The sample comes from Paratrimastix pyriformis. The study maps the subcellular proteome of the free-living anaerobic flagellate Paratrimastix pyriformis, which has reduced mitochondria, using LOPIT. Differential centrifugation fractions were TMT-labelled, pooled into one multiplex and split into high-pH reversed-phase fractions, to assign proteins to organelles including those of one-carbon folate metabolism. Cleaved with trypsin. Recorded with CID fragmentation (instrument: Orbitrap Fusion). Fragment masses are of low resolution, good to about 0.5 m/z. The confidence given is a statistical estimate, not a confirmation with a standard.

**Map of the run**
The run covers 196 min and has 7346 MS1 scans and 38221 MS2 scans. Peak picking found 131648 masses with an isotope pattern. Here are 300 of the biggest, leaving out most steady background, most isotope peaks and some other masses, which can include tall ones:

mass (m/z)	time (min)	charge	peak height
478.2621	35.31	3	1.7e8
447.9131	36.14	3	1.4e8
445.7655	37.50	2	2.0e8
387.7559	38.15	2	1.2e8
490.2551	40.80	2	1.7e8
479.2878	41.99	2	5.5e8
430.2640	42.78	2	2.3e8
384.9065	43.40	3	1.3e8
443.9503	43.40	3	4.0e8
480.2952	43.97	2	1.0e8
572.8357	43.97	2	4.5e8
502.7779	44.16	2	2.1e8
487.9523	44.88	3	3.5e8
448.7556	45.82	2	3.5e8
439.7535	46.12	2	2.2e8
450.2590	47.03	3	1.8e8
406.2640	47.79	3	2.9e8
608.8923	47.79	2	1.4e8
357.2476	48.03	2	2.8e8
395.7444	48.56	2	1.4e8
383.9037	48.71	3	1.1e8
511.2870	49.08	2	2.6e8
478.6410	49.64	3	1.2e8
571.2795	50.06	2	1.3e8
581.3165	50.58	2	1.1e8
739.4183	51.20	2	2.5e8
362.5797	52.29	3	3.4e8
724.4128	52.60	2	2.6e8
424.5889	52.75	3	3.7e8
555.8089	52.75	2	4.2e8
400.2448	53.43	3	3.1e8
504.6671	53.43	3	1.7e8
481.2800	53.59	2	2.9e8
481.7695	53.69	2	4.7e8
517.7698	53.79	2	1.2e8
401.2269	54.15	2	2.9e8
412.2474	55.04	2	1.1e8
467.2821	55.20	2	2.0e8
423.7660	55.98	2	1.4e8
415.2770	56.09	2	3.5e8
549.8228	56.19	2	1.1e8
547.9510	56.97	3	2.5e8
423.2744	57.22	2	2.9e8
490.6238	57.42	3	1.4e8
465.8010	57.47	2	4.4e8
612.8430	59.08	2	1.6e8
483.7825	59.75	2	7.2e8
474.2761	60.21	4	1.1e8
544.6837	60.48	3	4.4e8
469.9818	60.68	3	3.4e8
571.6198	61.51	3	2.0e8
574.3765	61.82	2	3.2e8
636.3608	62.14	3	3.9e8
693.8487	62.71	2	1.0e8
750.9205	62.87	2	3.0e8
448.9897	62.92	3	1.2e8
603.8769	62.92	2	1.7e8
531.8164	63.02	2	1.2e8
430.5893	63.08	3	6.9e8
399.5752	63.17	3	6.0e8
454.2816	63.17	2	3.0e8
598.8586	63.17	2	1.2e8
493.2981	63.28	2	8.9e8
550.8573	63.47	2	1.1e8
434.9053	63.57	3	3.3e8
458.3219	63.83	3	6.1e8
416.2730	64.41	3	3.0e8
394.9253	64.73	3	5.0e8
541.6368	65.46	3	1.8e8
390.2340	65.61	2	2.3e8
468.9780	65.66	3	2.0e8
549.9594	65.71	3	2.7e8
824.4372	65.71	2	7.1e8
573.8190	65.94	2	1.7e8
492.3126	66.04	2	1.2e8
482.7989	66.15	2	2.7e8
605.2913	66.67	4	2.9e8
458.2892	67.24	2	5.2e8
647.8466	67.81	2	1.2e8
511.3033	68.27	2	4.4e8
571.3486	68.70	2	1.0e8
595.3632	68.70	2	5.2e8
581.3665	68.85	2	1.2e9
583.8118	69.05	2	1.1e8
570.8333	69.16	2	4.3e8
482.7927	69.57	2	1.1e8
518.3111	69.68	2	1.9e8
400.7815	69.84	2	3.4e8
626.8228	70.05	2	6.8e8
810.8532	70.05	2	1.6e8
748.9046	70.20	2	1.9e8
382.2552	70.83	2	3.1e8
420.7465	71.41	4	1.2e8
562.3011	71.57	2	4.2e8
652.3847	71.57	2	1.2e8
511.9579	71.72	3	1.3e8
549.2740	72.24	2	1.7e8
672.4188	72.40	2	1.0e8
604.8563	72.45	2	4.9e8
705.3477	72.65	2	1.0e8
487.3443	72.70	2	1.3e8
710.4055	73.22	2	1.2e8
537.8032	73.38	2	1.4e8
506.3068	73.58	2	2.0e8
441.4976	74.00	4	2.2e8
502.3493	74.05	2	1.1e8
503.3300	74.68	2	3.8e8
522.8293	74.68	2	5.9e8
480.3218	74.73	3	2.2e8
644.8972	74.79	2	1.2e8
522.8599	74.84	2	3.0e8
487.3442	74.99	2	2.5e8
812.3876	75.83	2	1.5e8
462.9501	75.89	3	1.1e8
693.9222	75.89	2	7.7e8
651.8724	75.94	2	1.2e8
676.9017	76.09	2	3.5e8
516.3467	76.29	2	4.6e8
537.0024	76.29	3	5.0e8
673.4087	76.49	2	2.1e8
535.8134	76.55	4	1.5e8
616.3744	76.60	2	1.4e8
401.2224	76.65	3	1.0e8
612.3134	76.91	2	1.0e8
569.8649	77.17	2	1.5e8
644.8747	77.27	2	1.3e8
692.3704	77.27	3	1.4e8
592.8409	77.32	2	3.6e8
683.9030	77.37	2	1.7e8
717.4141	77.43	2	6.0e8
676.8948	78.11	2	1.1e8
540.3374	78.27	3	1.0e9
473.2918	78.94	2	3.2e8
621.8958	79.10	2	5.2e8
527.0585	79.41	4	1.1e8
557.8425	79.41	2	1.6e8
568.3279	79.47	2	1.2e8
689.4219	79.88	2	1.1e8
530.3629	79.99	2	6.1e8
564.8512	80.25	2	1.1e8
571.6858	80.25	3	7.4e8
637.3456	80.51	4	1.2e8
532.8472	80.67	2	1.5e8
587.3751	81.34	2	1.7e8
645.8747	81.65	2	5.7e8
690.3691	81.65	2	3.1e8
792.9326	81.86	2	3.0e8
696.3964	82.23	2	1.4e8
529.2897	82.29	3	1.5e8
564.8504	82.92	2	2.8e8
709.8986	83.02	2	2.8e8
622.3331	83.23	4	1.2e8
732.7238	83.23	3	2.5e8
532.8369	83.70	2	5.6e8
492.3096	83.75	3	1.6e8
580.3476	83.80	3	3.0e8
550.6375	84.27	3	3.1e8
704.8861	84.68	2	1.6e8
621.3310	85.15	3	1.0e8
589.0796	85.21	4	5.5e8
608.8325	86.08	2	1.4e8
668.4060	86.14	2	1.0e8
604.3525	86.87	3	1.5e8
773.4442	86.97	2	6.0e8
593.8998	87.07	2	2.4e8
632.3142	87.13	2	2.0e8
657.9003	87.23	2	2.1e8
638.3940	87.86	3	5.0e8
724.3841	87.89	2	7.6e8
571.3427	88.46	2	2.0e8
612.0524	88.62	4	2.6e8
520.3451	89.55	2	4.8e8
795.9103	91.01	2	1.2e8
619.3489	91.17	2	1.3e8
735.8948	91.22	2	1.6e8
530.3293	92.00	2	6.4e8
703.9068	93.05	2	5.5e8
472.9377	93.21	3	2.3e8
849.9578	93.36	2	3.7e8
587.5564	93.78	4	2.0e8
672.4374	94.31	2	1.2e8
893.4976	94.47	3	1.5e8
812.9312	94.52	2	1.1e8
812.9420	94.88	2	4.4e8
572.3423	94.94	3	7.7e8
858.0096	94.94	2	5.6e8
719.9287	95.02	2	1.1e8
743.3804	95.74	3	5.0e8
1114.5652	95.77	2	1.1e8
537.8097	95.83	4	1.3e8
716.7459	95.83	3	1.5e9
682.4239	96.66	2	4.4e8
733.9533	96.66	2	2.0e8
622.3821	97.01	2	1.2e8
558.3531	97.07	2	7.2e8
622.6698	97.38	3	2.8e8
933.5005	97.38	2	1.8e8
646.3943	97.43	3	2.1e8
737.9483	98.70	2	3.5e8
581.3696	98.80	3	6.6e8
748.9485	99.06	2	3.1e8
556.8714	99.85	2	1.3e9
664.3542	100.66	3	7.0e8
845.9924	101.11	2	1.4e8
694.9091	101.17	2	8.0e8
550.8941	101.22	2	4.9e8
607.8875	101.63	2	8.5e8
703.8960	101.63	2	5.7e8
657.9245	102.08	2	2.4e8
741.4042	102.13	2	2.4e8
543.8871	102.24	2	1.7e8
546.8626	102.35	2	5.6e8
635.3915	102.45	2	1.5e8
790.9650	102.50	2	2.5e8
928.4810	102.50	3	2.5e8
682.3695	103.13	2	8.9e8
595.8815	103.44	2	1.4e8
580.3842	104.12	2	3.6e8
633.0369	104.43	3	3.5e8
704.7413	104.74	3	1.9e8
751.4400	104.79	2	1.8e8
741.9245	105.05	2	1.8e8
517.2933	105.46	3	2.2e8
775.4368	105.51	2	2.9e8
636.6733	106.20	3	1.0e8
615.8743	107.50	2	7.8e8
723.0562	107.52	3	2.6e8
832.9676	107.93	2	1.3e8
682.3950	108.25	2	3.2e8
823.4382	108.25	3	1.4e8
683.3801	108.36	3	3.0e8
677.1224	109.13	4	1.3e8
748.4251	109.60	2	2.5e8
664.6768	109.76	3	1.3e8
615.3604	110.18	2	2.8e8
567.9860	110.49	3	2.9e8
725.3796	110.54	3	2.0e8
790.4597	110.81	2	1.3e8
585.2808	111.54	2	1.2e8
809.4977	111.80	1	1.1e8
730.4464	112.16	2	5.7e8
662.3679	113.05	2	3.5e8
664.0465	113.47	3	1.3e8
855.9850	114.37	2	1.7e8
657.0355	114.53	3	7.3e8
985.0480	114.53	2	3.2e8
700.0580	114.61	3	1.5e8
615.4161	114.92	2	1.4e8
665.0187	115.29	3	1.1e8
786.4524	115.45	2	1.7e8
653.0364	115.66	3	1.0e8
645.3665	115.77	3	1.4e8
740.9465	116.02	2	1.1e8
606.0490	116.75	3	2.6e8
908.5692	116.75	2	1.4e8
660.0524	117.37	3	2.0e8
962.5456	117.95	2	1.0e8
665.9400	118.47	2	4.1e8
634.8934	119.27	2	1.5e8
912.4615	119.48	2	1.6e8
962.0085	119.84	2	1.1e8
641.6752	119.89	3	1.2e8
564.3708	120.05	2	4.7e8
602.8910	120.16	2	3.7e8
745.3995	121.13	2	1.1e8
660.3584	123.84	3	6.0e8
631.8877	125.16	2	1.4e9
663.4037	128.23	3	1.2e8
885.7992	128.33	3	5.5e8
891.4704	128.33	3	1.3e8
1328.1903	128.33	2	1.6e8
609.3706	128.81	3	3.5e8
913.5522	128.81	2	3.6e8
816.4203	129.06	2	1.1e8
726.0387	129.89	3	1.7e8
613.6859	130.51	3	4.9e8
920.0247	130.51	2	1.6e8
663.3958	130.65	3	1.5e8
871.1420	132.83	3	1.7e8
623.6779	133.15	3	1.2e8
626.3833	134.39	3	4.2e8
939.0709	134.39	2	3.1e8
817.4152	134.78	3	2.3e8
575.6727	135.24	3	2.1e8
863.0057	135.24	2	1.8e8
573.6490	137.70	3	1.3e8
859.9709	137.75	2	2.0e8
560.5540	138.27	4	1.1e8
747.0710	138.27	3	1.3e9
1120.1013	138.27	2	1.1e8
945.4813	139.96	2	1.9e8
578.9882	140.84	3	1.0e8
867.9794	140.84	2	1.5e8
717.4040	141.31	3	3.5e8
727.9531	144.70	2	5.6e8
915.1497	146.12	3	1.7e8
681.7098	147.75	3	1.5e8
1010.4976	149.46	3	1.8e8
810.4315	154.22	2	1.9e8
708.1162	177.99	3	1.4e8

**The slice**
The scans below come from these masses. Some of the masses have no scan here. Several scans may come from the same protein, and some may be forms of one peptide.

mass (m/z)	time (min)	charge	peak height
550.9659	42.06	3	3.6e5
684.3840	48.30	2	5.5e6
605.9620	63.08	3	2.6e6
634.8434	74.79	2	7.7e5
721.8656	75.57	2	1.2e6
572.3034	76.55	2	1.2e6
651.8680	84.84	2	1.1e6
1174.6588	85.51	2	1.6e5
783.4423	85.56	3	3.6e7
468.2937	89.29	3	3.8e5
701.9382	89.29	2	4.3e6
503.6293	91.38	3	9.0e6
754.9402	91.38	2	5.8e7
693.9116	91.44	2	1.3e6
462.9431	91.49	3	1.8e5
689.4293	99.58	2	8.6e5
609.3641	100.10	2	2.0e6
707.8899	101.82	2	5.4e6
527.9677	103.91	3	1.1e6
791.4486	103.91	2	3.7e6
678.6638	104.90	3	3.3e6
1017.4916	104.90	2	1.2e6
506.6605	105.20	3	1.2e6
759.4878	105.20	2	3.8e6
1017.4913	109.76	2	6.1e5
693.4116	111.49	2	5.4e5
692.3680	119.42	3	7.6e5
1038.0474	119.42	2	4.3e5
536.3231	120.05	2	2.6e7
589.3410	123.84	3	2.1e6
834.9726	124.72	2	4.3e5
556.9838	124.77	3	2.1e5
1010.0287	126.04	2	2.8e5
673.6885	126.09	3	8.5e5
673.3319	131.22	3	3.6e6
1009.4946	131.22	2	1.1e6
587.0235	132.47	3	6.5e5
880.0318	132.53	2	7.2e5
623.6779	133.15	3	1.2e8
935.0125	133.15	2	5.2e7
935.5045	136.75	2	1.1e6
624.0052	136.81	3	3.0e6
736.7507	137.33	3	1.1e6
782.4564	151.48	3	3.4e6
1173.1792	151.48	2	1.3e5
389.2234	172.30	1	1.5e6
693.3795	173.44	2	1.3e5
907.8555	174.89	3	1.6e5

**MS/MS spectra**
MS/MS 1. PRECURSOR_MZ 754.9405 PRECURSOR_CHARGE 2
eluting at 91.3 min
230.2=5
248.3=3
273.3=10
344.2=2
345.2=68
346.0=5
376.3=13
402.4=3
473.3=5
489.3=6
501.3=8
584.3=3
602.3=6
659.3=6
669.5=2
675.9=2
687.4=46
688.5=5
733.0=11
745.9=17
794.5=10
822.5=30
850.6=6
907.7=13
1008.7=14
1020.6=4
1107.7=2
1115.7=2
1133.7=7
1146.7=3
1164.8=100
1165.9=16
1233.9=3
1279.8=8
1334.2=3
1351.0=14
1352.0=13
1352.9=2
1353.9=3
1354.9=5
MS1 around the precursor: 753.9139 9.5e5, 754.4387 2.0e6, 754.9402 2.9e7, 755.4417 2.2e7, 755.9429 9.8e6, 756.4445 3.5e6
Likeliest peptide: (+229.16)-N(+0.98)GVTGYPTLK(+229.16) [0.99]
Peak assignments: 345.2 b1, 376.3 y1, 402.4 b2, 473.3 a3, 489.3 y2, 501.3 b3, 584.3 b4-H2O, 602.3 b4, 659.3 b5, 669.5 y4-H2O, 687.4 y4, 688.5 y4 iso1, 745.9 p-H2O²⁺, 794.5 a6, 822.5 b6, 850.6 y5, 907.7 y6, 1008.7 y7, 1020.6 b8, 1107.7 y8, 1115.7 b9-H2O, 1133.7 b9, 1146.7 y9-H2O, 1164.8 y9, 1165.9 y9 iso1

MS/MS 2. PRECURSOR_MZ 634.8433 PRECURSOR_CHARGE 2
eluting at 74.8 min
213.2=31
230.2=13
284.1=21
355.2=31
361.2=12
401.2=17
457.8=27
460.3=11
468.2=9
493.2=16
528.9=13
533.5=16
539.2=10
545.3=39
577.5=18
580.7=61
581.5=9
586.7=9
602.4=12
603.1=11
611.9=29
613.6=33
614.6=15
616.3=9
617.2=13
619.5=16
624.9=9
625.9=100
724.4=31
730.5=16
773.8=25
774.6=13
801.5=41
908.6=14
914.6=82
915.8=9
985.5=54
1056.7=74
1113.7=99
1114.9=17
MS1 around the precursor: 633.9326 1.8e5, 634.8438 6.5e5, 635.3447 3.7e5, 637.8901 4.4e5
Likeliest peptide: (+229.16)-SLDANAIAAGH [0.99]
Peak assignments: 213.2 y2, 284.1 y3, 355.2 y4, 468.2 y5, 545.3 b3, 616.3 b4, 625.9 p-H2O²⁺, 724.4 y8, 730.5 b5, 801.5 b6, 914.6 b7, 985.5 b8, 1056.7 b9, 1113.7 b10, 1114.9 b10 iso1

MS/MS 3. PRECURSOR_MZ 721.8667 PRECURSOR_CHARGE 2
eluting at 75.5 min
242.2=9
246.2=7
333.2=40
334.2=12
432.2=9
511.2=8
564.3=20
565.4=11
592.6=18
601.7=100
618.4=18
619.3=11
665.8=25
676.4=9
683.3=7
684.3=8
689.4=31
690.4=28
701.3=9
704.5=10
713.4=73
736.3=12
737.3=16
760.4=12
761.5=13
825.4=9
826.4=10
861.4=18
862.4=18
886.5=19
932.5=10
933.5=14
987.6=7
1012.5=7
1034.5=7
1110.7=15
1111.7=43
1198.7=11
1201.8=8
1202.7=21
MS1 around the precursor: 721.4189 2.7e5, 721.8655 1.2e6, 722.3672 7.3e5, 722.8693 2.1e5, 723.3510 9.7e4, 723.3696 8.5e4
Likeliest peptide: (+42.01)-AQPATATAADAVSAR [0.99]
Peak assignments: 242.2 b2, 246.2 y2, 333.2 y3, 432.2 y4, 511.2 b5, 564.3 b6-H2O, 601.7 y13²⁺, 618.4 y6, 683.3 b7, 689.4 y7, 736.3 b8-H2O, 737.3 b8-NH3, 760.4 y8, 825.4 b9, 861.4 y9, 932.5 y10, 1110.7 b12, 1201.8 y13

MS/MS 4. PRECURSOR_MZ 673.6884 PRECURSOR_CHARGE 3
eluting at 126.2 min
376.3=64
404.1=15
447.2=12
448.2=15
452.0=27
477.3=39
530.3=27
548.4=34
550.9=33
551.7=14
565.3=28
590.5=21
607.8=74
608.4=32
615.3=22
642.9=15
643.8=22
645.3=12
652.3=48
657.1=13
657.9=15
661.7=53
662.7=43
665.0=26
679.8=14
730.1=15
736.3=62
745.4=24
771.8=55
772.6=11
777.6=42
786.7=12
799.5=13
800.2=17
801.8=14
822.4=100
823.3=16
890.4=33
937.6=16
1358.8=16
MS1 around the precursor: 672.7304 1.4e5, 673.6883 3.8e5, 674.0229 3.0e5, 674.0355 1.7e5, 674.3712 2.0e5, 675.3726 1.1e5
Likeliest peptide: (+229.16)-MGSFAVDYEEIATK(+229.16) [0.99]
Peak assignments: 376.3 y1, 477.3 y2, 530.3 y3-H2O, 548.4 y3, 550.9 b8²⁺, 590.5 y8-H2O²⁺, 615.3 b9²⁺, 652.3 b4, 661.7 y4, 679.8 b10²⁺, 736.3 b11²⁺, 771.8 b12²⁺, 801.8 y12²⁺, 822.4 b13²⁺ or b6, 937.6 b7, 1358.8 b10

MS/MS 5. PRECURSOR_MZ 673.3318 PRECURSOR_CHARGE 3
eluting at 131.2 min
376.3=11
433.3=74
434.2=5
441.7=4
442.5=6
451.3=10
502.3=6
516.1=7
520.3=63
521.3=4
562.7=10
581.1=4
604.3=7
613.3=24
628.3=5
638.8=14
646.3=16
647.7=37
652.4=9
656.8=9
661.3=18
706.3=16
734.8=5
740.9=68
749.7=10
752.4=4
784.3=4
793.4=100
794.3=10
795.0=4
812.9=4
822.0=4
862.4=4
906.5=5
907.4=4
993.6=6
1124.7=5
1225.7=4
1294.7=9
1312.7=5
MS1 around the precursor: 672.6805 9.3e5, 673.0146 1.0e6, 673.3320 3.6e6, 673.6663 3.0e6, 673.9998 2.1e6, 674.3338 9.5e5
Likeliest peptide: (+229.16)-VASMEDMMTSWSGK(+229.16) [0.99]
Peak assignments: 376.3 y1, 433.3 y2, 434.2 y2 iso1, 502.3 y3-H2O, 520.3 y3, 521.3 y3 iso1, 562.7 b8²⁺, 604.3 b9-H2O²⁺, 613.3 b9²⁺, 647.7 b10-H2O²⁺, 656.8 b10²⁺, 706.3 y4, 740.9 b11-H2O²⁺, 749.7 b11²⁺, 784.3 b12-H2O²⁺, 793.4 y5, 794.3 y5 iso1, 812.9 b13-H2O²⁺, 822.0 b13²⁺, 862.4 b6, 1225.7 b9

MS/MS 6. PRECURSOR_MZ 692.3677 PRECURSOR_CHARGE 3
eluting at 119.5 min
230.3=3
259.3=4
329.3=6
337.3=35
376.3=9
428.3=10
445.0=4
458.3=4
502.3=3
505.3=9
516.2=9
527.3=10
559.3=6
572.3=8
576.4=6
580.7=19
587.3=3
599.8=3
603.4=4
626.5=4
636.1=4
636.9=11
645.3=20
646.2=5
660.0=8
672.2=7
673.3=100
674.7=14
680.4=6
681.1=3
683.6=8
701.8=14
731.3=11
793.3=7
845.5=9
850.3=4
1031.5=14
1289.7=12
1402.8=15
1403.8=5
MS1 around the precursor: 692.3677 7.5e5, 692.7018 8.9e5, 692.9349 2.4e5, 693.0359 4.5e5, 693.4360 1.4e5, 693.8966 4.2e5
Likeliest peptide: (+229.16)-EMLQNWEEIPAEK(+229.16) [0.99]
Peak assignments: 337.3 y4²⁺, 376.3 y1, 458.3 y6²⁺, 505.3 y2, 516.2 b6²⁺, 559.3 y3-NH3, 576.4 y3, 580.7 b7²⁺, 603.4 b3, 645.3 b8²⁺, 673.3 y4 or y9²⁺, 701.8 b9²⁺, 731.3 b4, 793.3 y11²⁺, 845.5 b5, 1031.5 b6, 1289.7 b8, 1402.8 b9, 1403.8 b9 iso1

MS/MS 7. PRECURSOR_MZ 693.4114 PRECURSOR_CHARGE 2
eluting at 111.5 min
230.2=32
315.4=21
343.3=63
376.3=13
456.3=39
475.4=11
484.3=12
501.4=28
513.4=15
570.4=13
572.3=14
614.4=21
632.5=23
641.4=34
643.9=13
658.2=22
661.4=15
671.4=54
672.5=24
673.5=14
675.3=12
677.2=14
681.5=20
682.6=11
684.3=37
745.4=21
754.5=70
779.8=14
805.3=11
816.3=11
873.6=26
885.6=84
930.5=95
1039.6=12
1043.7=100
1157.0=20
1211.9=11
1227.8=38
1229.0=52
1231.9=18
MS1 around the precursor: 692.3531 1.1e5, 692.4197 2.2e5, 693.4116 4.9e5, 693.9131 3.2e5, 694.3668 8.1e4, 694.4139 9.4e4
Likeliest peptide: (+229.16)-LLGGALMPTAGR [0.99]
Peak assignments: 315.4 a1, 343.3 b1, 456.3 b2, 484.3 y5-NH3, 501.4 y5, 513.4 b3, 570.4 b4, 614.4 y6-H2O, 632.5 y6, 641.4 b5, 684.3 p-H2O²⁺, 745.4 y7, 754.5 b6, 873.6 y9, 885.6 b7, 930.5 y10, 1043.7 y11

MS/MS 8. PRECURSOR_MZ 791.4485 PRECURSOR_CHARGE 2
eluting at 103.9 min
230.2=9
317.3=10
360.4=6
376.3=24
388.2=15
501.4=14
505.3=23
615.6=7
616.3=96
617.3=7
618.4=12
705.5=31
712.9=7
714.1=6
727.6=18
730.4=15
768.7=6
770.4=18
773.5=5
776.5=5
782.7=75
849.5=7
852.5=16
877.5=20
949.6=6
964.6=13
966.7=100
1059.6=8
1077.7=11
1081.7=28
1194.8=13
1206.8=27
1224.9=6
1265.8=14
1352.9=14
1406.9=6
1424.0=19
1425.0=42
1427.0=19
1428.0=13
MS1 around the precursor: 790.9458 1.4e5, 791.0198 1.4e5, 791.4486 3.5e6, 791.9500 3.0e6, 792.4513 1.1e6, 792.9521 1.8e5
Likeliest peptide: (+229.16)-SALDNFSIEK(+229.16) [0.99]
Peak assignments: 317.3 b1, 360.4 a2, 376.3 y1, 388.2 b2, 501.4 b3, 505.3 y2, 616.3 b4, 617.3 b4 iso1, 618.4 y3, 705.5 y4, 730.4 b5, 782.7 p-H2O²⁺, 849.5 a6, 852.5 y5, 877.5 b6, 949.6 y6-NH3, 964.6 b7, 966.7 y6, 1059.6 b8-H2O, 1077.7 b8, 1081.7 y7, 1194.8 y8, 1206.8 b9, 1265.8 y9

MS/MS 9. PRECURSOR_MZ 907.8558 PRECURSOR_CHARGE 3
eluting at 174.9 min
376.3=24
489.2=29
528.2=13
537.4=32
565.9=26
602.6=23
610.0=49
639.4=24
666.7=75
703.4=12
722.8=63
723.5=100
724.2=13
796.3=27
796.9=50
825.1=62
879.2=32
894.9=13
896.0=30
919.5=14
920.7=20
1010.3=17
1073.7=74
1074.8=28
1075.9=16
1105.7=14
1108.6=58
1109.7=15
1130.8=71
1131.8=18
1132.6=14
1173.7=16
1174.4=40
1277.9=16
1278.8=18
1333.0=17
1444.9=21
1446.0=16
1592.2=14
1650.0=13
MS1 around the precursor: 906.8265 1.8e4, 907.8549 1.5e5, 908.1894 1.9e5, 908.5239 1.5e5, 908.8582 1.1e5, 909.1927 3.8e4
Likeliest peptide: (+229.16)-LYNQDLEILIFGPGDTTILK(+229.16) [0.99]
Peak assignments: 376.3 y1, 489.2 y2 or y7²⁺, 537.4 y8²⁺, 565.9 y9²⁺, 602.6 y3, 610.0 b8²⁺, 639.4 y10²⁺, 703.4 y4, 722.8 b10²⁺, 796.9 b11²⁺, 825.1 b12²⁺, 919.5 y6, 1010.3 b16²⁺, 1073.7 y8, 1074.8 y8 iso1, 1105.7 b7, 1108.6 y18²⁺, 1130.8 y9, 1131.8 y9 iso1, 1173.7 b19²⁺, 1277.9 y10, 1444.9 b10, 1446.0 b10 iso1, 1592.2 b11

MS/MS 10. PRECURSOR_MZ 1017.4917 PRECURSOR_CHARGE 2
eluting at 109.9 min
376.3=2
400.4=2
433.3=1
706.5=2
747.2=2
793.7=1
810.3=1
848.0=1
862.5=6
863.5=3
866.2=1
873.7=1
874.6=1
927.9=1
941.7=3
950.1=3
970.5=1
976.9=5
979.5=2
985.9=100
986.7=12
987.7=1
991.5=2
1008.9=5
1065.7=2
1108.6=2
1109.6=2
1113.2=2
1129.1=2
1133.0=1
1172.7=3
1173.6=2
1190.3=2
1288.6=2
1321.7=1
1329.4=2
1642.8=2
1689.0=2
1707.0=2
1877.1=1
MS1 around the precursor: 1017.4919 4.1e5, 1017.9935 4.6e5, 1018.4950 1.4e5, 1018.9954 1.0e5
Relative to scan 5, this peptide measures about 16.00 Da heavier. The peaks in common include scan 5's b6, y1 and y4.
Likeliest peptide: (+229.16)-VASMEDM(+15.99)MTSWSGK(+229.16) [0.50]; else (+229.16)-VASMEDMM(+15.99)TSWSGK(+229.16) [0.40]
Peak assignments (first sequence): 376.3 y1, 400.4 b2, 706.5 y4, 862.5 b6, 863.5 b6 iso1, 991.5 b7-H2O, 1172.7 y8, 1173.6 y8 iso1

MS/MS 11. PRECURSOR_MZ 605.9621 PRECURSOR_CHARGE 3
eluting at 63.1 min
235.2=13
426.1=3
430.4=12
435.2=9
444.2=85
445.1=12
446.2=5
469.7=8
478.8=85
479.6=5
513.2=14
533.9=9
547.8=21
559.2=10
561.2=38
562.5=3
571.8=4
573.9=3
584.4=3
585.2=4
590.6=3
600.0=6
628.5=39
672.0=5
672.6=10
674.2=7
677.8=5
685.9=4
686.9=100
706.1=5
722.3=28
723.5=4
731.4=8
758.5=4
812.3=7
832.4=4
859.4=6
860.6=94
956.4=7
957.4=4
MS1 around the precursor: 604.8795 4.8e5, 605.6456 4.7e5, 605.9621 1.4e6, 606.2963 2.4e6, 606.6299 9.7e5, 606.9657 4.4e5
Likeliest peptide: (+229.16)-TDDIGEPHYDPATR [0.99]
Peak assignments: 426.1 y4-H2O, 430.4 y7²⁺, 444.2 y4, 445.1 y4 iso1, 469.7 y8-H2O²⁺, 478.8 y8²⁺, 547.8 b8²⁺, 559.2 y5, 561.2 b3, 571.8 y10²⁺, 600.0 p-H2O³⁺, 628.5 y11²⁺, 674.2 b4, 685.9 y12²⁺, 686.9 b10²⁺, 722.3 y6, 723.5 y6 iso1, 731.4 b5, 812.3 b13-H2O²⁺, 832.4 a6, 859.4 y7, 860.6 b6, 956.4 y8

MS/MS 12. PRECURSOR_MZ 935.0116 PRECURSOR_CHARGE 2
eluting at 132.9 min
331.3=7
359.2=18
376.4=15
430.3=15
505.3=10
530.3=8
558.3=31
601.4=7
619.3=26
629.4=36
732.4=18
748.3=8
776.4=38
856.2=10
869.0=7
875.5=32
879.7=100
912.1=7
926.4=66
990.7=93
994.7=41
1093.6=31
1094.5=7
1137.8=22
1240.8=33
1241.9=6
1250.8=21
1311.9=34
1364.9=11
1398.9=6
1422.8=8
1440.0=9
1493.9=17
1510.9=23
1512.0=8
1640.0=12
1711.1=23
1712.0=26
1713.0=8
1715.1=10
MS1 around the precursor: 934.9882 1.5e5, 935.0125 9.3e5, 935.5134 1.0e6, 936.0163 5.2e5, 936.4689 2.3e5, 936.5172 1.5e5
Likeliest peptide: (+229.16)-EAQAFVDFLNEK(+229.16) [0.99]
Peak assignments: 331.3 a1, 359.2 b1, 376.4 y1, 430.3 b2, 505.3 y2, 530.3 a3, 558.3 b3, 619.3 y3, 629.4 b4, 732.4 y4, 776.4 b5, 875.5 b6, 879.7 y5, 926.4 p-H2O²⁺, 990.7 b7, 994.7 y6, 1093.6 y7, 1094.5 y7 iso1, 1137.8 b8, 1240.8 y8, 1241.9 y8 iso1, 1250.8 b9, 1311.9 y9, 1364.9 b10, 1422.8 y10-NH3, 1440.0 y10, 1493.9 b11, 1510.9 y11, 1512.0 y11 iso1

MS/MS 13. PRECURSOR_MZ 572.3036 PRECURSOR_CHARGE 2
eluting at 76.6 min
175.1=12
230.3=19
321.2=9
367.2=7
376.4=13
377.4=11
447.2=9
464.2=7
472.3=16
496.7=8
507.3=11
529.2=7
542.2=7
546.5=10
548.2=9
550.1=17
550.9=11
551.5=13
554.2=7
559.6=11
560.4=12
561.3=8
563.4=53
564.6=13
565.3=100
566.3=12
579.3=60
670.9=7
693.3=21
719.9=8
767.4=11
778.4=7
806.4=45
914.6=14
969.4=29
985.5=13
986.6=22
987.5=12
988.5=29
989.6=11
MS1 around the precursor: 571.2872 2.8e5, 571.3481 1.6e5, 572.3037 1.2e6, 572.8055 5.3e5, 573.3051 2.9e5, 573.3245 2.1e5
Likeliest peptide: (+229.16)-FSDNLYR [0.99]
Peak assignments: 175.1 y1, 321.2 y2-NH3, 447.2 b2-NH3, 464.2 b2, 563.4 p-H2O²⁺, 565.3 y4, 566.3 y4 iso1, 579.3 b3, 693.3 b4, 767.4 y6, 778.4 a5, 806.4 b5, 969.4 b6

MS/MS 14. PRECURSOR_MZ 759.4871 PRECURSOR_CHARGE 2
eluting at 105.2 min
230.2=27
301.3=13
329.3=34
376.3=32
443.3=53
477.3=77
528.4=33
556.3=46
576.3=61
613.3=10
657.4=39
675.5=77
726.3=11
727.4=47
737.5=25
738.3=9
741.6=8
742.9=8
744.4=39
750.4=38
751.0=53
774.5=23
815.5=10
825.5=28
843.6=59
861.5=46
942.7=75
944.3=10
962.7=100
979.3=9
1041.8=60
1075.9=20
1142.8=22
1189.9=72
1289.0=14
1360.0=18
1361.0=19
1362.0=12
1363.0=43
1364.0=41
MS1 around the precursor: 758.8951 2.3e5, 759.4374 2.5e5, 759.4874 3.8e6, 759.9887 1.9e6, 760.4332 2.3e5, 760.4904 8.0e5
Likeliest peptide: (+229.16)-VNITSVVVTK(+229.16) [0.99]
Peak assignments: 301.3 a1, 329.3 b1, 376.3 y1, 443.3 b2, 477.3 y2, 528.4 a3, 556.3 b3, 576.3 y3, 657.4 b4, 675.5 y4, 726.3 b5-H2O, 744.4 b5, 750.4 p-H2O²⁺, 774.5 y5, 815.5 a6, 825.5 b6-H2O, 843.6 b6, 861.5 y6, 942.7 b7, 962.7 y7, 1041.8 b8, 1075.9 y8, 1142.8 b9, 1189.9 y9

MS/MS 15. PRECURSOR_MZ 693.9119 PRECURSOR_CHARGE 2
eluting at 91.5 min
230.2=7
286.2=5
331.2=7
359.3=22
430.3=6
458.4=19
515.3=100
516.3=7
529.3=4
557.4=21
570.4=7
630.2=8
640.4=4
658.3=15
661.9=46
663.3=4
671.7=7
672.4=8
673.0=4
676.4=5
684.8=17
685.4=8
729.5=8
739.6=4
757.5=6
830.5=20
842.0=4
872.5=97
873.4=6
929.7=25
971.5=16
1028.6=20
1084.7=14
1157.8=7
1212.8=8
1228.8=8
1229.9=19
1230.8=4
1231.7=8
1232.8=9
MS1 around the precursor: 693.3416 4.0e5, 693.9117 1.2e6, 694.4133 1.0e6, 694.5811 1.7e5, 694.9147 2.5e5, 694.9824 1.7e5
Likeliest peptide: (+229.16)-EVVTVDVIQR [0.99]
Peak assignments: 286.2 y2-NH3, 331.2 a1, 359.3 b1, 430.3 a2, 458.4 b2, 515.3 y4, 516.3 y4 iso1, 529.3 a3, 557.4 b3, 640.4 b4-H2O, 658.3 b4, 684.8 p-H2O²⁺, 739.6 b5-H2O, 757.5 b5, 830.5 y7, 872.5 b6, 873.4 b6 iso1, 929.7 y8, 971.5 b7, 1028.6 y9, 1084.7 b8, 1212.8 b9

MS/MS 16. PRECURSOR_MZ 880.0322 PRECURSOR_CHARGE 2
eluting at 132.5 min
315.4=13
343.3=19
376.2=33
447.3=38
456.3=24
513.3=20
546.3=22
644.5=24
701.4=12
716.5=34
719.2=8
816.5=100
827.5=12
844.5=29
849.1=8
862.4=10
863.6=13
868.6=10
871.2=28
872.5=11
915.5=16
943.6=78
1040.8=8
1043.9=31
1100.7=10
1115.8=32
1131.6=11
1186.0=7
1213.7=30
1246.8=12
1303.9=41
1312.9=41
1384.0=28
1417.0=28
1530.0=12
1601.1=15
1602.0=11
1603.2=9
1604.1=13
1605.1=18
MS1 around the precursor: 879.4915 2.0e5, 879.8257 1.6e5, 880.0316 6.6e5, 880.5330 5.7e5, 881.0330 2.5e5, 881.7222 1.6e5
Likeliest peptide: (+229.16)-LLGMGDVQGLVAK(+229.16) [0.99]
Peak assignments: 315.4 a1, 343.3 b1, 376.2 y1, 447.3 y2, 456.3 b2, 513.3 b3, 546.3 y3, 644.5 b4, 701.4 b5, 716.5 y5, 816.5 b6, 827.5 y6-NH3, 844.5 y6, 871.2 p-H2O²⁺, 915.5 b7, 943.6 y7, 1043.9 b8, 1100.7 b9, 1115.8 y9, 1186.0 a10, 1213.7 b10, 1246.8 y10, 1303.9 y11, 1312.9 b11, 1384.0 b12, 1417.0 y12

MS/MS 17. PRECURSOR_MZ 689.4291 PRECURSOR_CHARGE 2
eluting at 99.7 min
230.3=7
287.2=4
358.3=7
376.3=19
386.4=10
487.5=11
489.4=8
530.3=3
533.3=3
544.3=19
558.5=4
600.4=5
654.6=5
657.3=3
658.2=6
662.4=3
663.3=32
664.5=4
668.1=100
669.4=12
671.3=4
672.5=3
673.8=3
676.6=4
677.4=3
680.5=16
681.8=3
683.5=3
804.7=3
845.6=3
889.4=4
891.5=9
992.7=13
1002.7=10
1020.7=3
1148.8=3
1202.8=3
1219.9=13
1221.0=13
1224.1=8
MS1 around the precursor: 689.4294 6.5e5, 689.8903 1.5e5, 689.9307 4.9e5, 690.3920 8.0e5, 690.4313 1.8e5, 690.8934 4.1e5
Likeliest peptide: (+229.16)-GVTGFPTIK(+229.16) [0.99]
Peak assignments: 287.2 b1, 376.3 y1, 386.4 b2, 487.5 b3, 489.4 y2, 544.3 b4, 669.4 y4-H2O, 680.5 p-H2O²⁺, 889.4 b7, 891.5 y6, 992.7 y7, 1002.7 b8

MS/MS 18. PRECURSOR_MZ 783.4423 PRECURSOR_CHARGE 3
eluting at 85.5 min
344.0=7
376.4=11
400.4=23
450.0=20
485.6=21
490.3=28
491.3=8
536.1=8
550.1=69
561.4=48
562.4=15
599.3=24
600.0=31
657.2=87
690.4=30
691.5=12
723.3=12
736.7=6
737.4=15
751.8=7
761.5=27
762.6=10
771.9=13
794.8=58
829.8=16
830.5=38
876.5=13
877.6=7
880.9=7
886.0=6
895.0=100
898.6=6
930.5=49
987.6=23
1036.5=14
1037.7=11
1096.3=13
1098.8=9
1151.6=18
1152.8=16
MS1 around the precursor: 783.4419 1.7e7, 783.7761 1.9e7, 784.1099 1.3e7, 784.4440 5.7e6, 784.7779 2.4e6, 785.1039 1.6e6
Likeliest peptide: (+229.16)-K(+229.16)VIVAEVDC(+57.02)DAEANK(+229.16) [0.99]
Peak assignments: 344.0 b2²⁺, 376.4 y1, 400.4 b3²⁺, 450.0 b4²⁺, 485.6 b5²⁺, 490.3 y2, 491.3 y2 iso1, 550.1 b6²⁺, 561.4 y3, 562.4 y3 iso1, 599.3 b7²⁺, 657.2 b8²⁺, 690.4 y4, 691.5 y4 iso1, 737.4 b9²⁺, 761.5 y5, 762.6 y5 iso1, 794.8 b10²⁺, 829.8 b11²⁺, 876.5 y6, 877.6 y6 iso1, 895.0 b12²⁺, 898.6 b4, 1036.5 y7, 1037.7 y7 iso1, 1098.8 b6, 1151.6 y8

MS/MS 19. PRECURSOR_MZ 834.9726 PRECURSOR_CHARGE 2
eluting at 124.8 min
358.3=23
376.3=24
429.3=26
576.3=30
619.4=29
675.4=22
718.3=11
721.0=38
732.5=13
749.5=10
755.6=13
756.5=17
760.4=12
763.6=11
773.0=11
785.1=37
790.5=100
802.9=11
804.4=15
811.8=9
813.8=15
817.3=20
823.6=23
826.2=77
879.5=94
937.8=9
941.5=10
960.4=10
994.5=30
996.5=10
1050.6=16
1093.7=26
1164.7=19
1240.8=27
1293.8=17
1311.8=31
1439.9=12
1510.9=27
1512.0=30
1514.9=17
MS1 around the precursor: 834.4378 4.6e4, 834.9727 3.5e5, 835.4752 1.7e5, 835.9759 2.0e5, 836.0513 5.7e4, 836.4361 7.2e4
Against scan 12, the neutral mass is about 200.08 Da lighter. Shared peaks include that scan's y1, y3, y4, y5, y6, y7, y8 and y9. Shifted by that mass: scan 12's b3 to 358.3 (b1 here), b4 to 429.3 (b2 here), b5 to 576.3 (b3 here), b6 to 675.4 (b4 here), b7 to 790.5 (b5 here).
Likeliest peptide: (+229.16)-QAFVDFLNEK(+229.16) [0.99]
Peak assignments: 358.3 b1, 376.3 y1, 429.3 b2, 576.3 b3, 619.4 y3, 675.4 b4, 732.5 y4, 790.5 b5, 826.2 p-H2O²⁺, 879.5 y5, 994.5 y6, 1050.6 b7, 1093.7 y7, 1164.7 b8, 1240.8 y8, 1293.8 b9 or y9-H2O, 1311.8 y9

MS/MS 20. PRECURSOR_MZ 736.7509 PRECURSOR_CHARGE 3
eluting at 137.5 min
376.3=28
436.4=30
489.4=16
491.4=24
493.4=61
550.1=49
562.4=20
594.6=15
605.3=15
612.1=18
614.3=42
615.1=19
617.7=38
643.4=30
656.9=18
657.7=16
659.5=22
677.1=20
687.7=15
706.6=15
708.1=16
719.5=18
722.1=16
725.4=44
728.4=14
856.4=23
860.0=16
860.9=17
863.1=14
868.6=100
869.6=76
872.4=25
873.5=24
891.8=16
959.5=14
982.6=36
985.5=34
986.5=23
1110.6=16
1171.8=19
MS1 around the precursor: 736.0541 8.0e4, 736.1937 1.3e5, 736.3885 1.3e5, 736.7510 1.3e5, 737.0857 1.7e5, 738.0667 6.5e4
Likeliest peptide: (+229.16)-GSVGINDLIEIPAFHLQR [0.90]
Peak assignments: 491.4 y8²⁺, 493.4 b8²⁺, 550.1 b9²⁺, 605.3 b10-H2O²⁺, 614.3 b10²⁺, 643.4 b5, 719.5 b12²⁺, 868.6 y7 or y15²⁺, 872.4 b7, 985.5 b8, 986.5 b8 iso1, 1110.6 y9

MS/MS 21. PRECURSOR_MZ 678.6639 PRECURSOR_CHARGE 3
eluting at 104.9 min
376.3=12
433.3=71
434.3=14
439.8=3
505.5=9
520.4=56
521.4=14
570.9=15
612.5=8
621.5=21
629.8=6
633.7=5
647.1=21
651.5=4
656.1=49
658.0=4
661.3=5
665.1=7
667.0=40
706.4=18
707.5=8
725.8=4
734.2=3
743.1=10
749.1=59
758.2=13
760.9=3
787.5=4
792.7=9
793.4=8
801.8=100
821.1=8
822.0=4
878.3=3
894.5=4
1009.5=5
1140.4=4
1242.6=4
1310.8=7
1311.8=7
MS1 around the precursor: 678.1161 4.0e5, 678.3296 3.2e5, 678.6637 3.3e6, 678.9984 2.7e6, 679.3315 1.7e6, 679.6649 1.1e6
Against scan 5, the neutral mass is about 16.00 Da heavier. The peaks in common include scan 5's y1, y2, y3 and y4. Moved by the same mass, divided by the ion's charge: scan 5's b6 to 878.3, b8²⁺ to 570.9, b9²⁺ to 621.5, b11²⁺ to 758.2.
Likeliest peptide: (+229.16)-VASM(+15.99)EDMMTSWSGK(+229.16) [0.95]
Peak assignments: 376.3 y1, 433.3 y2, 434.3 y2 iso1, 439.8 b6²⁺, 505.5 b7²⁺, 520.4 y3, 521.4 y3 iso1, 570.9 b8²⁺, 612.5 b9-H2O²⁺, 621.5 b9²⁺, 656.1 b10-H2O²⁺, 706.4 y4, 707.5 y4 iso1, 749.1 b11-H2O²⁺, 758.2 b11²⁺, 792.7 b12-H2O²⁺, 801.8 b12²⁺, 821.1 b13-H2O²⁺, 878.3 b6, 894.5 y6, 1009.5 b7, 1140.4 b8

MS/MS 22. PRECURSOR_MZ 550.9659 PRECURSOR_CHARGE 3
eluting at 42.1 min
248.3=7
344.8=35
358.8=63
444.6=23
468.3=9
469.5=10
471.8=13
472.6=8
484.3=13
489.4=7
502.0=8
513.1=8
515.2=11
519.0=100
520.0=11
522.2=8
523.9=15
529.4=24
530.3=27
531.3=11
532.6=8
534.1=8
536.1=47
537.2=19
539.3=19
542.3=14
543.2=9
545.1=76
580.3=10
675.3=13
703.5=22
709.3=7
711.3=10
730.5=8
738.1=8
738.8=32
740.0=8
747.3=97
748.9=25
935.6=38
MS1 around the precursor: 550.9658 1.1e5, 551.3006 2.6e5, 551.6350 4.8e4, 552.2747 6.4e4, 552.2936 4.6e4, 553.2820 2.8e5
Likeliest peptide: (+229.16)-K(+229.16)EPEEYNGAR [0.99]
Peak assignments: 358.8 b2²⁺, 468.3 y8²⁺, 471.8 b4²⁺, 523.9 y9-H2O²⁺, 532.6 y9²⁺, 536.1 b5²⁺, 545.1 p-H2O³⁺, 580.3 y5, 675.3 b7²⁺, 703.5 b8²⁺, 709.3 y6, 738.8 b9²⁺, 935.6 y8

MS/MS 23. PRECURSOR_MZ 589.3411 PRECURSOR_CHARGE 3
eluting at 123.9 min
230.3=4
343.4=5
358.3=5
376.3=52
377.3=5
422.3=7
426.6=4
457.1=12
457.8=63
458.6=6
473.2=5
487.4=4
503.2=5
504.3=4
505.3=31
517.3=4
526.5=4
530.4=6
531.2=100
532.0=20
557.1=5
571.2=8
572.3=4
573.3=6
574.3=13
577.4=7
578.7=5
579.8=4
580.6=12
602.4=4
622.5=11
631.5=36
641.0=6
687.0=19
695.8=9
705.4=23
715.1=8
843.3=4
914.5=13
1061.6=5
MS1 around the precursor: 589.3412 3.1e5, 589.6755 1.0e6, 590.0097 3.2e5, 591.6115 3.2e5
Likeliest peptide: (+229.16)-TAEAIQAFISEK(+229.16) [0.99]
Peak assignments: 376.3 y1, 377.3 y1 iso1, 422.3 b6²⁺, 457.8 b7²⁺, 505.3 y2, 517.3 y7-H2O²⁺, 526.5 y7²⁺, 531.2 b3 or b8²⁺, 602.4 b4, 622.5 b10-H2O²⁺, 631.5 b10²⁺, 687.0 b11-H2O²⁺, 695.8 b11²⁺, 705.4 y4, 843.3 b6, 914.5 b7, 1061.6 b8

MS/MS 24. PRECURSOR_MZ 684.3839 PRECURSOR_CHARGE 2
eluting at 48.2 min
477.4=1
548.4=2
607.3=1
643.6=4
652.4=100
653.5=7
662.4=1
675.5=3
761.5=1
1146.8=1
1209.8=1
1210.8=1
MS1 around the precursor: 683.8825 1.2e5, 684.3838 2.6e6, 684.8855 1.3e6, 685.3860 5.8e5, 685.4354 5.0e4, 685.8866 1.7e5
Likeliest peptide: (+229.16)-TM(+15.99)ENVATK(+229.16) [0.90]
Peak assignments: 477.4 y2, 548.4 y3, 607.3 b3, 675.5 p-H2O²⁺

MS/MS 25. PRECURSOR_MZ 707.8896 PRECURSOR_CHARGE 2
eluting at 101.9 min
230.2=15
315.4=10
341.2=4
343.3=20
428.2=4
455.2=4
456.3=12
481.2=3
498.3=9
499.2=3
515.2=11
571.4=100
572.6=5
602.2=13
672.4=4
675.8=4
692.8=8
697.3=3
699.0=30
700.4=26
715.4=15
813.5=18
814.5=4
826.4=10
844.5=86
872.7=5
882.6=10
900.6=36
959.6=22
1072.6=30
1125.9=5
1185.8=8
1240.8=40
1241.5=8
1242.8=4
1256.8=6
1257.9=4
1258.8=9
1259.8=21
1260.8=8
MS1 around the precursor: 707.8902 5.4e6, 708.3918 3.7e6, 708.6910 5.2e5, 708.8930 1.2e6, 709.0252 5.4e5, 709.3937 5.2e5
Likeliest peptide: (+229.16)-LLDELSPQDR [0.99]
Peak assignments: 315.4 a1, 343.3 b1, 428.2 a2, 456.3 b2, 498.3 y4-NH3, 499.2 y4-NH3 iso1, 515.2 y4, 571.4 b3, 572.6 b3 iso1, 602.2 y5, 672.4 a4, 697.3 y6-H2O, 699.0 p-H2O²⁺, 700.4 b4, 715.4 y6, 813.5 b5, 814.5 b5 iso1, 826.4 y7-H2O, 844.5 y7, 872.7 a6, 882.6 b6-H2O, 900.6 b6, 959.6 y8, 1072.6 y9, 1125.9 b8, 1240.8 b9

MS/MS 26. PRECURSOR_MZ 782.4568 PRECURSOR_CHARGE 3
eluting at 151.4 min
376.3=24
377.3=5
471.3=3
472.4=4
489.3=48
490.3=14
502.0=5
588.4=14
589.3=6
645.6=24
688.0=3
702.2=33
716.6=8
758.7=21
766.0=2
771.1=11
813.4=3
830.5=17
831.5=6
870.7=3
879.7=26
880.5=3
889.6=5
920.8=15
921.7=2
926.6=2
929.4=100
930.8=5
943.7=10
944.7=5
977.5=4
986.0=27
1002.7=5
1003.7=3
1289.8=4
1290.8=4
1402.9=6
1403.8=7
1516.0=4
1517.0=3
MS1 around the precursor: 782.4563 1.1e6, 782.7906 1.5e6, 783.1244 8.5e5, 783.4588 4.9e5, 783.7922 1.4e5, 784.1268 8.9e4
Likeliest peptide: (+229.16)-LQSSMLLDDGIINQVIK(+229.16) [0.99]
Peak assignments: 376.3 y1, 377.3 y1 iso1, 471.3 b2, 489.3 y2, 490.3 y2 iso1, 588.4 y3, 589.3 y3 iso1, 645.6 b10²⁺ or b4, 702.2 b11²⁺, 716.6 y4, 758.7 b12²⁺, 830.5 y5, 831.5 y5 iso1, 870.7 b14-H2O²⁺, 879.7 b14²⁺, 889.6 b6, 929.4 b15²⁺, 943.7 y6, 944.7 y6 iso1, 986.0 b16²⁺, 1002.7 b7, 1003.7 b7 iso1, 1289.8 b10, 1290.8 b10 iso1, 1402.9 b11, 1516.0 b12, 1517.0 b12 iso1

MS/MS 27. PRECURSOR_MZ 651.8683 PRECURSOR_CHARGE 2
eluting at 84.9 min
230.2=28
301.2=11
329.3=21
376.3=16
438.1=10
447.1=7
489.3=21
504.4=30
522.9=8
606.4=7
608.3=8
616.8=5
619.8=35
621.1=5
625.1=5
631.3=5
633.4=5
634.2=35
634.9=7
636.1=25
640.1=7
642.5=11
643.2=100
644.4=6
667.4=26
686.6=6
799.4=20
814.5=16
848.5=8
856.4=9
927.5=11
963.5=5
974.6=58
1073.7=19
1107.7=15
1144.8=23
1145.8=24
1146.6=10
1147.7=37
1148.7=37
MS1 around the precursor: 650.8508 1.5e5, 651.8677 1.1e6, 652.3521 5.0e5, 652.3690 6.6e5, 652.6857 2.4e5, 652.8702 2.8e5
Likeliest peptide: (+229.16)-VC(+57.02)FYGAK(+229.16) [0.99]
Peak assignments: 301.2 a1, 329.3 b1, 376.3 y1, 489.3 b2, 504.4 y3, 608.3 a3, 643.2 p-H2O²⁺, 667.4 y4, 799.4 b4, 814.5 y5, 856.4 b5, 927.5 b6, 974.6 y6

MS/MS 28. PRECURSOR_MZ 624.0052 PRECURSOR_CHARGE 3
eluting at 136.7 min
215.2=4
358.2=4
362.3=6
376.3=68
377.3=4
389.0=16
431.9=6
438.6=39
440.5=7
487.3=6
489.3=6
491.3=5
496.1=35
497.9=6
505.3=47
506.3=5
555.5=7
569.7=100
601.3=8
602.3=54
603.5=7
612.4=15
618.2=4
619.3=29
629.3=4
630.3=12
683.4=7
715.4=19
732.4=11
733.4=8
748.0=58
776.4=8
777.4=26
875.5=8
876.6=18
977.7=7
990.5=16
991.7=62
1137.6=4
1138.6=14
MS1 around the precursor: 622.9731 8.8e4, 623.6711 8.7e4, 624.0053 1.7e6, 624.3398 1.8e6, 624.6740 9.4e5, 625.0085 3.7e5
Compared with scan 12, the neutral mass is about 0.99 Da heavier. Shared peaks include scan 12's y1, y2, y3 and y4.
Likeliest peptide: (+229.16)-EAQ(+0.98)AFVDFLNEK(+229.16) [0.90]
Peak assignments: 358.2 y1-H2O, 376.3 y1, 377.3 y1 iso1, 438.6 b6²⁺, 440.5 y5²⁺, 496.1 b7²⁺, 497.9 y6²⁺, 505.3 y2, 506.3 y2 iso1, 569.7 b8²⁺, 601.3 y3-H2O, 602.3 y3-NH3 or a4, 612.4 b4-H2O or y8-NH3²⁺, 619.3 y3, 630.3 b4, 683.4 b10²⁺, 715.4 y4-NH3, 732.4 y4, 748.0 b11²⁺, 777.4 b5, 876.6 b6, 991.7 b7, 1138.6 b8

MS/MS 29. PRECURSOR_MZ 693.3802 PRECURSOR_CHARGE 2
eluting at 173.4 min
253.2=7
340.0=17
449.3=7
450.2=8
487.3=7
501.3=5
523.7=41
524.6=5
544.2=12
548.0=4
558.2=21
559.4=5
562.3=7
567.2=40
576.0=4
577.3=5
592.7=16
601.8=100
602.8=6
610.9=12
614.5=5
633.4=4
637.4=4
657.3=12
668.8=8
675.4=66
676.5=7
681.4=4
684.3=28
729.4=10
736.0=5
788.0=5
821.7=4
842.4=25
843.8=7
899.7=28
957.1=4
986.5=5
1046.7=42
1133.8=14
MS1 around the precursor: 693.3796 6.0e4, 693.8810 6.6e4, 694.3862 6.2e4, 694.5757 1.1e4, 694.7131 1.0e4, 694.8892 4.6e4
Likeliest peptide: (+229.16)-GITLDLGFSSF [0.99]
Peak assignments: 253.2 y2, 340.0 y3, 487.3 y4, 501.3 b3, 544.2 y5, 614.5 b4, 657.3 y6, 684.3 p-H2O²⁺, 729.4 b5, 842.4 b6, 899.7 b7, 986.5 y9, 1046.7 b8, 1133.8 b9

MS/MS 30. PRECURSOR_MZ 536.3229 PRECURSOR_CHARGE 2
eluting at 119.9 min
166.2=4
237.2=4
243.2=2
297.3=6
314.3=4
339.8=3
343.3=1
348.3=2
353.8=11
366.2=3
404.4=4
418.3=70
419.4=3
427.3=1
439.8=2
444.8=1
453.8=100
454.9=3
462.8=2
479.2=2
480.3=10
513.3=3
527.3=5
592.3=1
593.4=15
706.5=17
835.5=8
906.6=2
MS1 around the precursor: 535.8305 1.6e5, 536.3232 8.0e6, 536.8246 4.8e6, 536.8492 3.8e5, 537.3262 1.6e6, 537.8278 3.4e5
Likeliest peptide: (+229.16)-IHILEAF [0.99]
Peak assignments: 166.2 y1, 237.2 y2, 343.3 b1, 348.3 y3-H2O, 353.8 b4²⁺, 366.2 y3, 418.3 b5²⁺, 453.8 b6²⁺, 479.2 y4, 480.3 b2, 527.3 p-H2O²⁺, 592.3 y5, 593.4 b3, 706.5 b4, 835.5 b5, 906.6 b6

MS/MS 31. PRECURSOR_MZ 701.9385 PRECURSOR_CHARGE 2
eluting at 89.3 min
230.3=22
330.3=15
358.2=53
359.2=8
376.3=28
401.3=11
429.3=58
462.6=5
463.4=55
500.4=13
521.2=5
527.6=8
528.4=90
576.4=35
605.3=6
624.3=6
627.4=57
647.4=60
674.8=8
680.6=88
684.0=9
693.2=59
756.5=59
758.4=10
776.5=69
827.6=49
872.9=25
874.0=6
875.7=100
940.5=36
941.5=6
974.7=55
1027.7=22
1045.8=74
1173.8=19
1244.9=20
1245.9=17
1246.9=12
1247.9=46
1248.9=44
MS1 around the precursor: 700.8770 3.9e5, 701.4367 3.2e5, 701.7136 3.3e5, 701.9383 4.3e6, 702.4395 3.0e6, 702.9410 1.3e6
Likeliest peptide: (+229.16)-QAVVEALSK(+229.16) [0.99]
Peak assignments: 330.3 a1, 358.2 b1, 376.3 y1, 401.3 a2, 429.3 b2, 463.4 y2, 500.4 a3, 528.4 b3, 576.4 y3, 627.4 b4, 647.4 y4, 693.2 p-H2O²⁺, 756.5 b5, 776.5 y5, 827.6 b6, 875.7 y6, 940.5 b7, 941.5 b7 iso1, 974.7 y7, 1027.7 b8, 1045.8 y8

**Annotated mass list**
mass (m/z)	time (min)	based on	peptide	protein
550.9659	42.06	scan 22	(+229.16)-K(+229.16)EPEEYNGAR	protein disulfide-isomerase (A0ABQ8UI21)
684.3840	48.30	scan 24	(+229.16)-TM(+15.99)ENVATK(+229.16)	protein disulfide-isomerase (A0ABQ8UI21)
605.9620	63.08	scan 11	(+229.16)-TDDIGEPHYDPATR	Cancer susceptibility candidate protein 1 (A0ABQ8UM48)
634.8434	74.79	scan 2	(+229.16)-SLDANAIAAGH	signal-recognition-particle GTPase (A0ABQ8UQT5)
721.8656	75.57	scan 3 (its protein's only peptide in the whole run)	(+42.01)-AQPATATAADAVSAR	K+ channel tetramerization subfamily protein (A0ABQ8UHZ4) (rests on one peptide)
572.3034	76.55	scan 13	(+229.16)-FSDNLYR	Thymus-specific serine protease (A0ABQ8U7Y3)
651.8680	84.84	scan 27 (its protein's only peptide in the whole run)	(+229.16)-VC(+57.02)FYGAK(+229.16)	Uncharacterized protein (A0ABQ8URX2) (rests on one peptide)
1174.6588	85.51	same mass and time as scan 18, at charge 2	(+229.16)-K(+229.16)VIVAEVDC(+57.02)DAEANK(+229.16)	protein disulfide-isomerase (A0ABQ8UI21)
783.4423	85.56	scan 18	(+229.16)-K(+229.16)VIVAEVDC(+57.02)DAEANK(+229.16)	protein disulfide-isomerase (A0ABQ8UI21)
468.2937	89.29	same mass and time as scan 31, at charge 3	(+229.16)-QAVVEALSK(+229.16)	signal-recognition-particle GTPase (A0ABQ8UQT5)
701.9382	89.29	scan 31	(+229.16)-QAVVEALSK(+229.16)	signal-recognition-particle GTPase (A0ABQ8UQT5)
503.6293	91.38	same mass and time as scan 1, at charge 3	(+229.16)-N(+0.98)GVTGYPTLK(+229.16)	protein disulfide-isomerase (A0ABQ8UI21)
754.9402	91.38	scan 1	(+229.16)-N(+0.98)GVTGYPTLK(+229.16)	protein disulfide-isomerase (A0ABQ8UI21)
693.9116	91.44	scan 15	(+229.16)-EVVTVDVIQR	Cancer susceptibility candidate protein 1 (A0ABQ8UM48)
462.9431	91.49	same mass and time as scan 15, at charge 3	(+229.16)-EVVTVDVIQR	Cancer susceptibility candidate protein 1 (A0ABQ8UM48)
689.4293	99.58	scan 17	(+229.16)-GVTGFPTIK(+229.16)	protein disulfide-isomerase (A0ABQ8UI21)
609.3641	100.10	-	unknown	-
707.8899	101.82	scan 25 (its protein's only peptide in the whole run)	(+229.16)-LLDELSPQDR	DNA-directed RNA polymerase II subunit rpb3 (A0ABQ8UV80) (rests on one peptide)
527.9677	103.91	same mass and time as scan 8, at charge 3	(+229.16)-SALDNFSIEK(+229.16)	Dynein light chain LC6 (A0ABQ8UJB2)
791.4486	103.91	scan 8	(+229.16)-SALDNFSIEK(+229.16)	Dynein light chain LC6 (A0ABQ8UJB2)
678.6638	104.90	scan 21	(+229.16)-VASM(+15.99)EDMMTSWSGK(+229.16)	protein disulfide-isomerase (A0ABQ8UI21)
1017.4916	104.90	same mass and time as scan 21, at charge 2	(+229.16)-VASM(+15.99)EDMMTSWSGK(+229.16)	protein disulfide-isomerase (A0ABQ8UI21)
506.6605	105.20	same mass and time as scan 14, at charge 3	(+229.16)-VNITSVVVTK(+229.16)	signal-recognition-particle GTPase (A0ABQ8UQT5)
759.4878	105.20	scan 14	(+229.16)-VNITSVVVTK(+229.16)	signal-recognition-particle GTPase (A0ABQ8UQT5)
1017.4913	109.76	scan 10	(+229.16)-VASMEDM(+15.99)MTSWSGK(+229.16) (site uncertain)	protein disulfide-isomerase (A0ABQ8UI21)
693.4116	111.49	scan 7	(+229.16)-LLGGALMPTAGR	protein disulfide-isomerase (A0ABQ8UI21)
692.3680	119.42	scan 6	(+229.16)-EMLQNWEEIPAEK(+229.16)	Thymus-specific serine protease (A0ABQ8U7Y3)
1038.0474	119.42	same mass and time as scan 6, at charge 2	(+229.16)-EMLQNWEEIPAEK(+229.16)	Thymus-specific serine protease (A0ABQ8U7Y3)
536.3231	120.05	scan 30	(+229.16)-IHILEAF	protein disulfide-isomerase (A0ABQ8UI21)
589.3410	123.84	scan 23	(+229.16)-TAEAIQAFISEK(+229.16)	protein disulfide-isomerase (A0ABQ8UI21)
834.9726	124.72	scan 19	(+229.16)-QAFVDFLNEK(+229.16)	protein disulfide-isomerase (A0ABQ8UI21)
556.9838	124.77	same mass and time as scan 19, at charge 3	(+229.16)-QAFVDFLNEK(+229.16)	protein disulfide-isomerase (A0ABQ8UI21)
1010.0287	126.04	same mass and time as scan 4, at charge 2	(+229.16)-MGSFAVDYEEIATK(+229.16)	Emp24/gp25L/p24 family protein (A0ABQ8UFQ6)
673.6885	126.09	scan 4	(+229.16)-MGSFAVDYEEIATK(+229.16)	Emp24/gp25L/p24 family protein (A0ABQ8UFQ6)
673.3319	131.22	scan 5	(+229.16)-VASMEDMMTSWSGK(+229.16)	protein disulfide-isomerase (A0ABQ8UI21)
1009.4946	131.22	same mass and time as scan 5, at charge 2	(+229.16)-VASMEDMMTSWSGK(+229.16)	protein disulfide-isomerase (A0ABQ8UI21)
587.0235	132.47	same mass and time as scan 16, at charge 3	(+229.16)-LLGMGDVQGLVAK(+229.16)	signal-recognition-particle GTPase (A0ABQ8UQT5)
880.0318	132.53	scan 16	(+229.16)-LLGMGDVQGLVAK(+229.16)	signal-recognition-particle GTPase (A0ABQ8UQT5)
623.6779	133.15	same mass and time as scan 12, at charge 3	(+229.16)-EAQAFVDFLNEK(+229.16)	protein disulfide-isomerase (A0ABQ8UI21)
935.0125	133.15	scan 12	(+229.16)-EAQAFVDFLNEK(+229.16)	protein disulfide-isomerase (A0ABQ8UI21)
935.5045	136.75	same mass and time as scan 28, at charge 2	(+229.16)-EAQ(+0.98)AFVDFLNEK(+229.16)	protein disulfide-isomerase (A0ABQ8UI21)
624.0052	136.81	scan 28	(+229.16)-EAQ(+0.98)AFVDFLNEK(+229.16)	protein disulfide-isomerase (A0ABQ8UI21)
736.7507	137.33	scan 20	(+229.16)-GSVGINDLIEIPAFHLQR	Selenocysteine-specific elongation factor (A0ABQ8UAG7)
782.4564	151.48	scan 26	(+229.16)-LQSSMLLDDGIINQVIK(+229.16)	signal-recognition-particle GTPase (A0ABQ8UQT5)
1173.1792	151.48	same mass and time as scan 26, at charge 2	(+229.16)-LQSSMLLDDGIINQVIK(+229.16)	signal-recognition-particle GTPase (A0ABQ8UQT5)
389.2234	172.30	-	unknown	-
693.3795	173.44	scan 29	(+229.16)-GITLDLGFSSF	Selenocysteine-specific elongation factor (A0ABQ8UAG7)
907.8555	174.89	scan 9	(+229.16)-LYNQDLEILIFGPGDTTILK(+229.16)	Emp24/gp25L/p24 family protein (A0ABQ8UFQ6)

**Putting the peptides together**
- Scans 1, 5, 7, 10, 12, 17, 18, 19, 21, 22, 23, 24, 28 and 30: 11 peptides of protein disulfide-isomerase (PAPYR_5846, A0ABQ8UI21). These scans cover residues 71-85, 91-100, 118-129, 210-218, 225-246, 252-263, 293-306, 311-318 and 351-357 of its 357 residues.
- Scans 2, 14, 16, 26 and 31: 5 peptides of signal-recognition-particle GTPase (PAPYR_2106, A0ABQ8UQT5). These scans cover residues 17-33, 59-69, 77-85, 240-249 and 292-304 of its 511 residues.
- Scans 4 and 9: 2 peptides of Emp24/gp25L/p24 family protein (PAPYR_7325, A0ABQ8UFQ6). These scans cover residues 48-67 and 114-127 of its 209 residues.
- Scans 6 and 13: 2 peptides of Thymus-specific serine protease (PAPYR_9586, A0ABQ8U7Y3). These scans cover residues 552-564 and 898-904 of its 1558 residues.
- Scans 11 and 15: 2 peptides of Cancer susceptibility candidate protein 1 (PAPYR_5286, A0ABQ8UM48). These scans cover residues 255-268 and 538-547 of its 572 residues.
- Scans 20 and 29: 2 peptides of Selenocysteine-specific elongation factor (PAPYR_9232, A0ABQ8UAG7). These scans cover residues 48-58 and 243-260 of its 486 residues.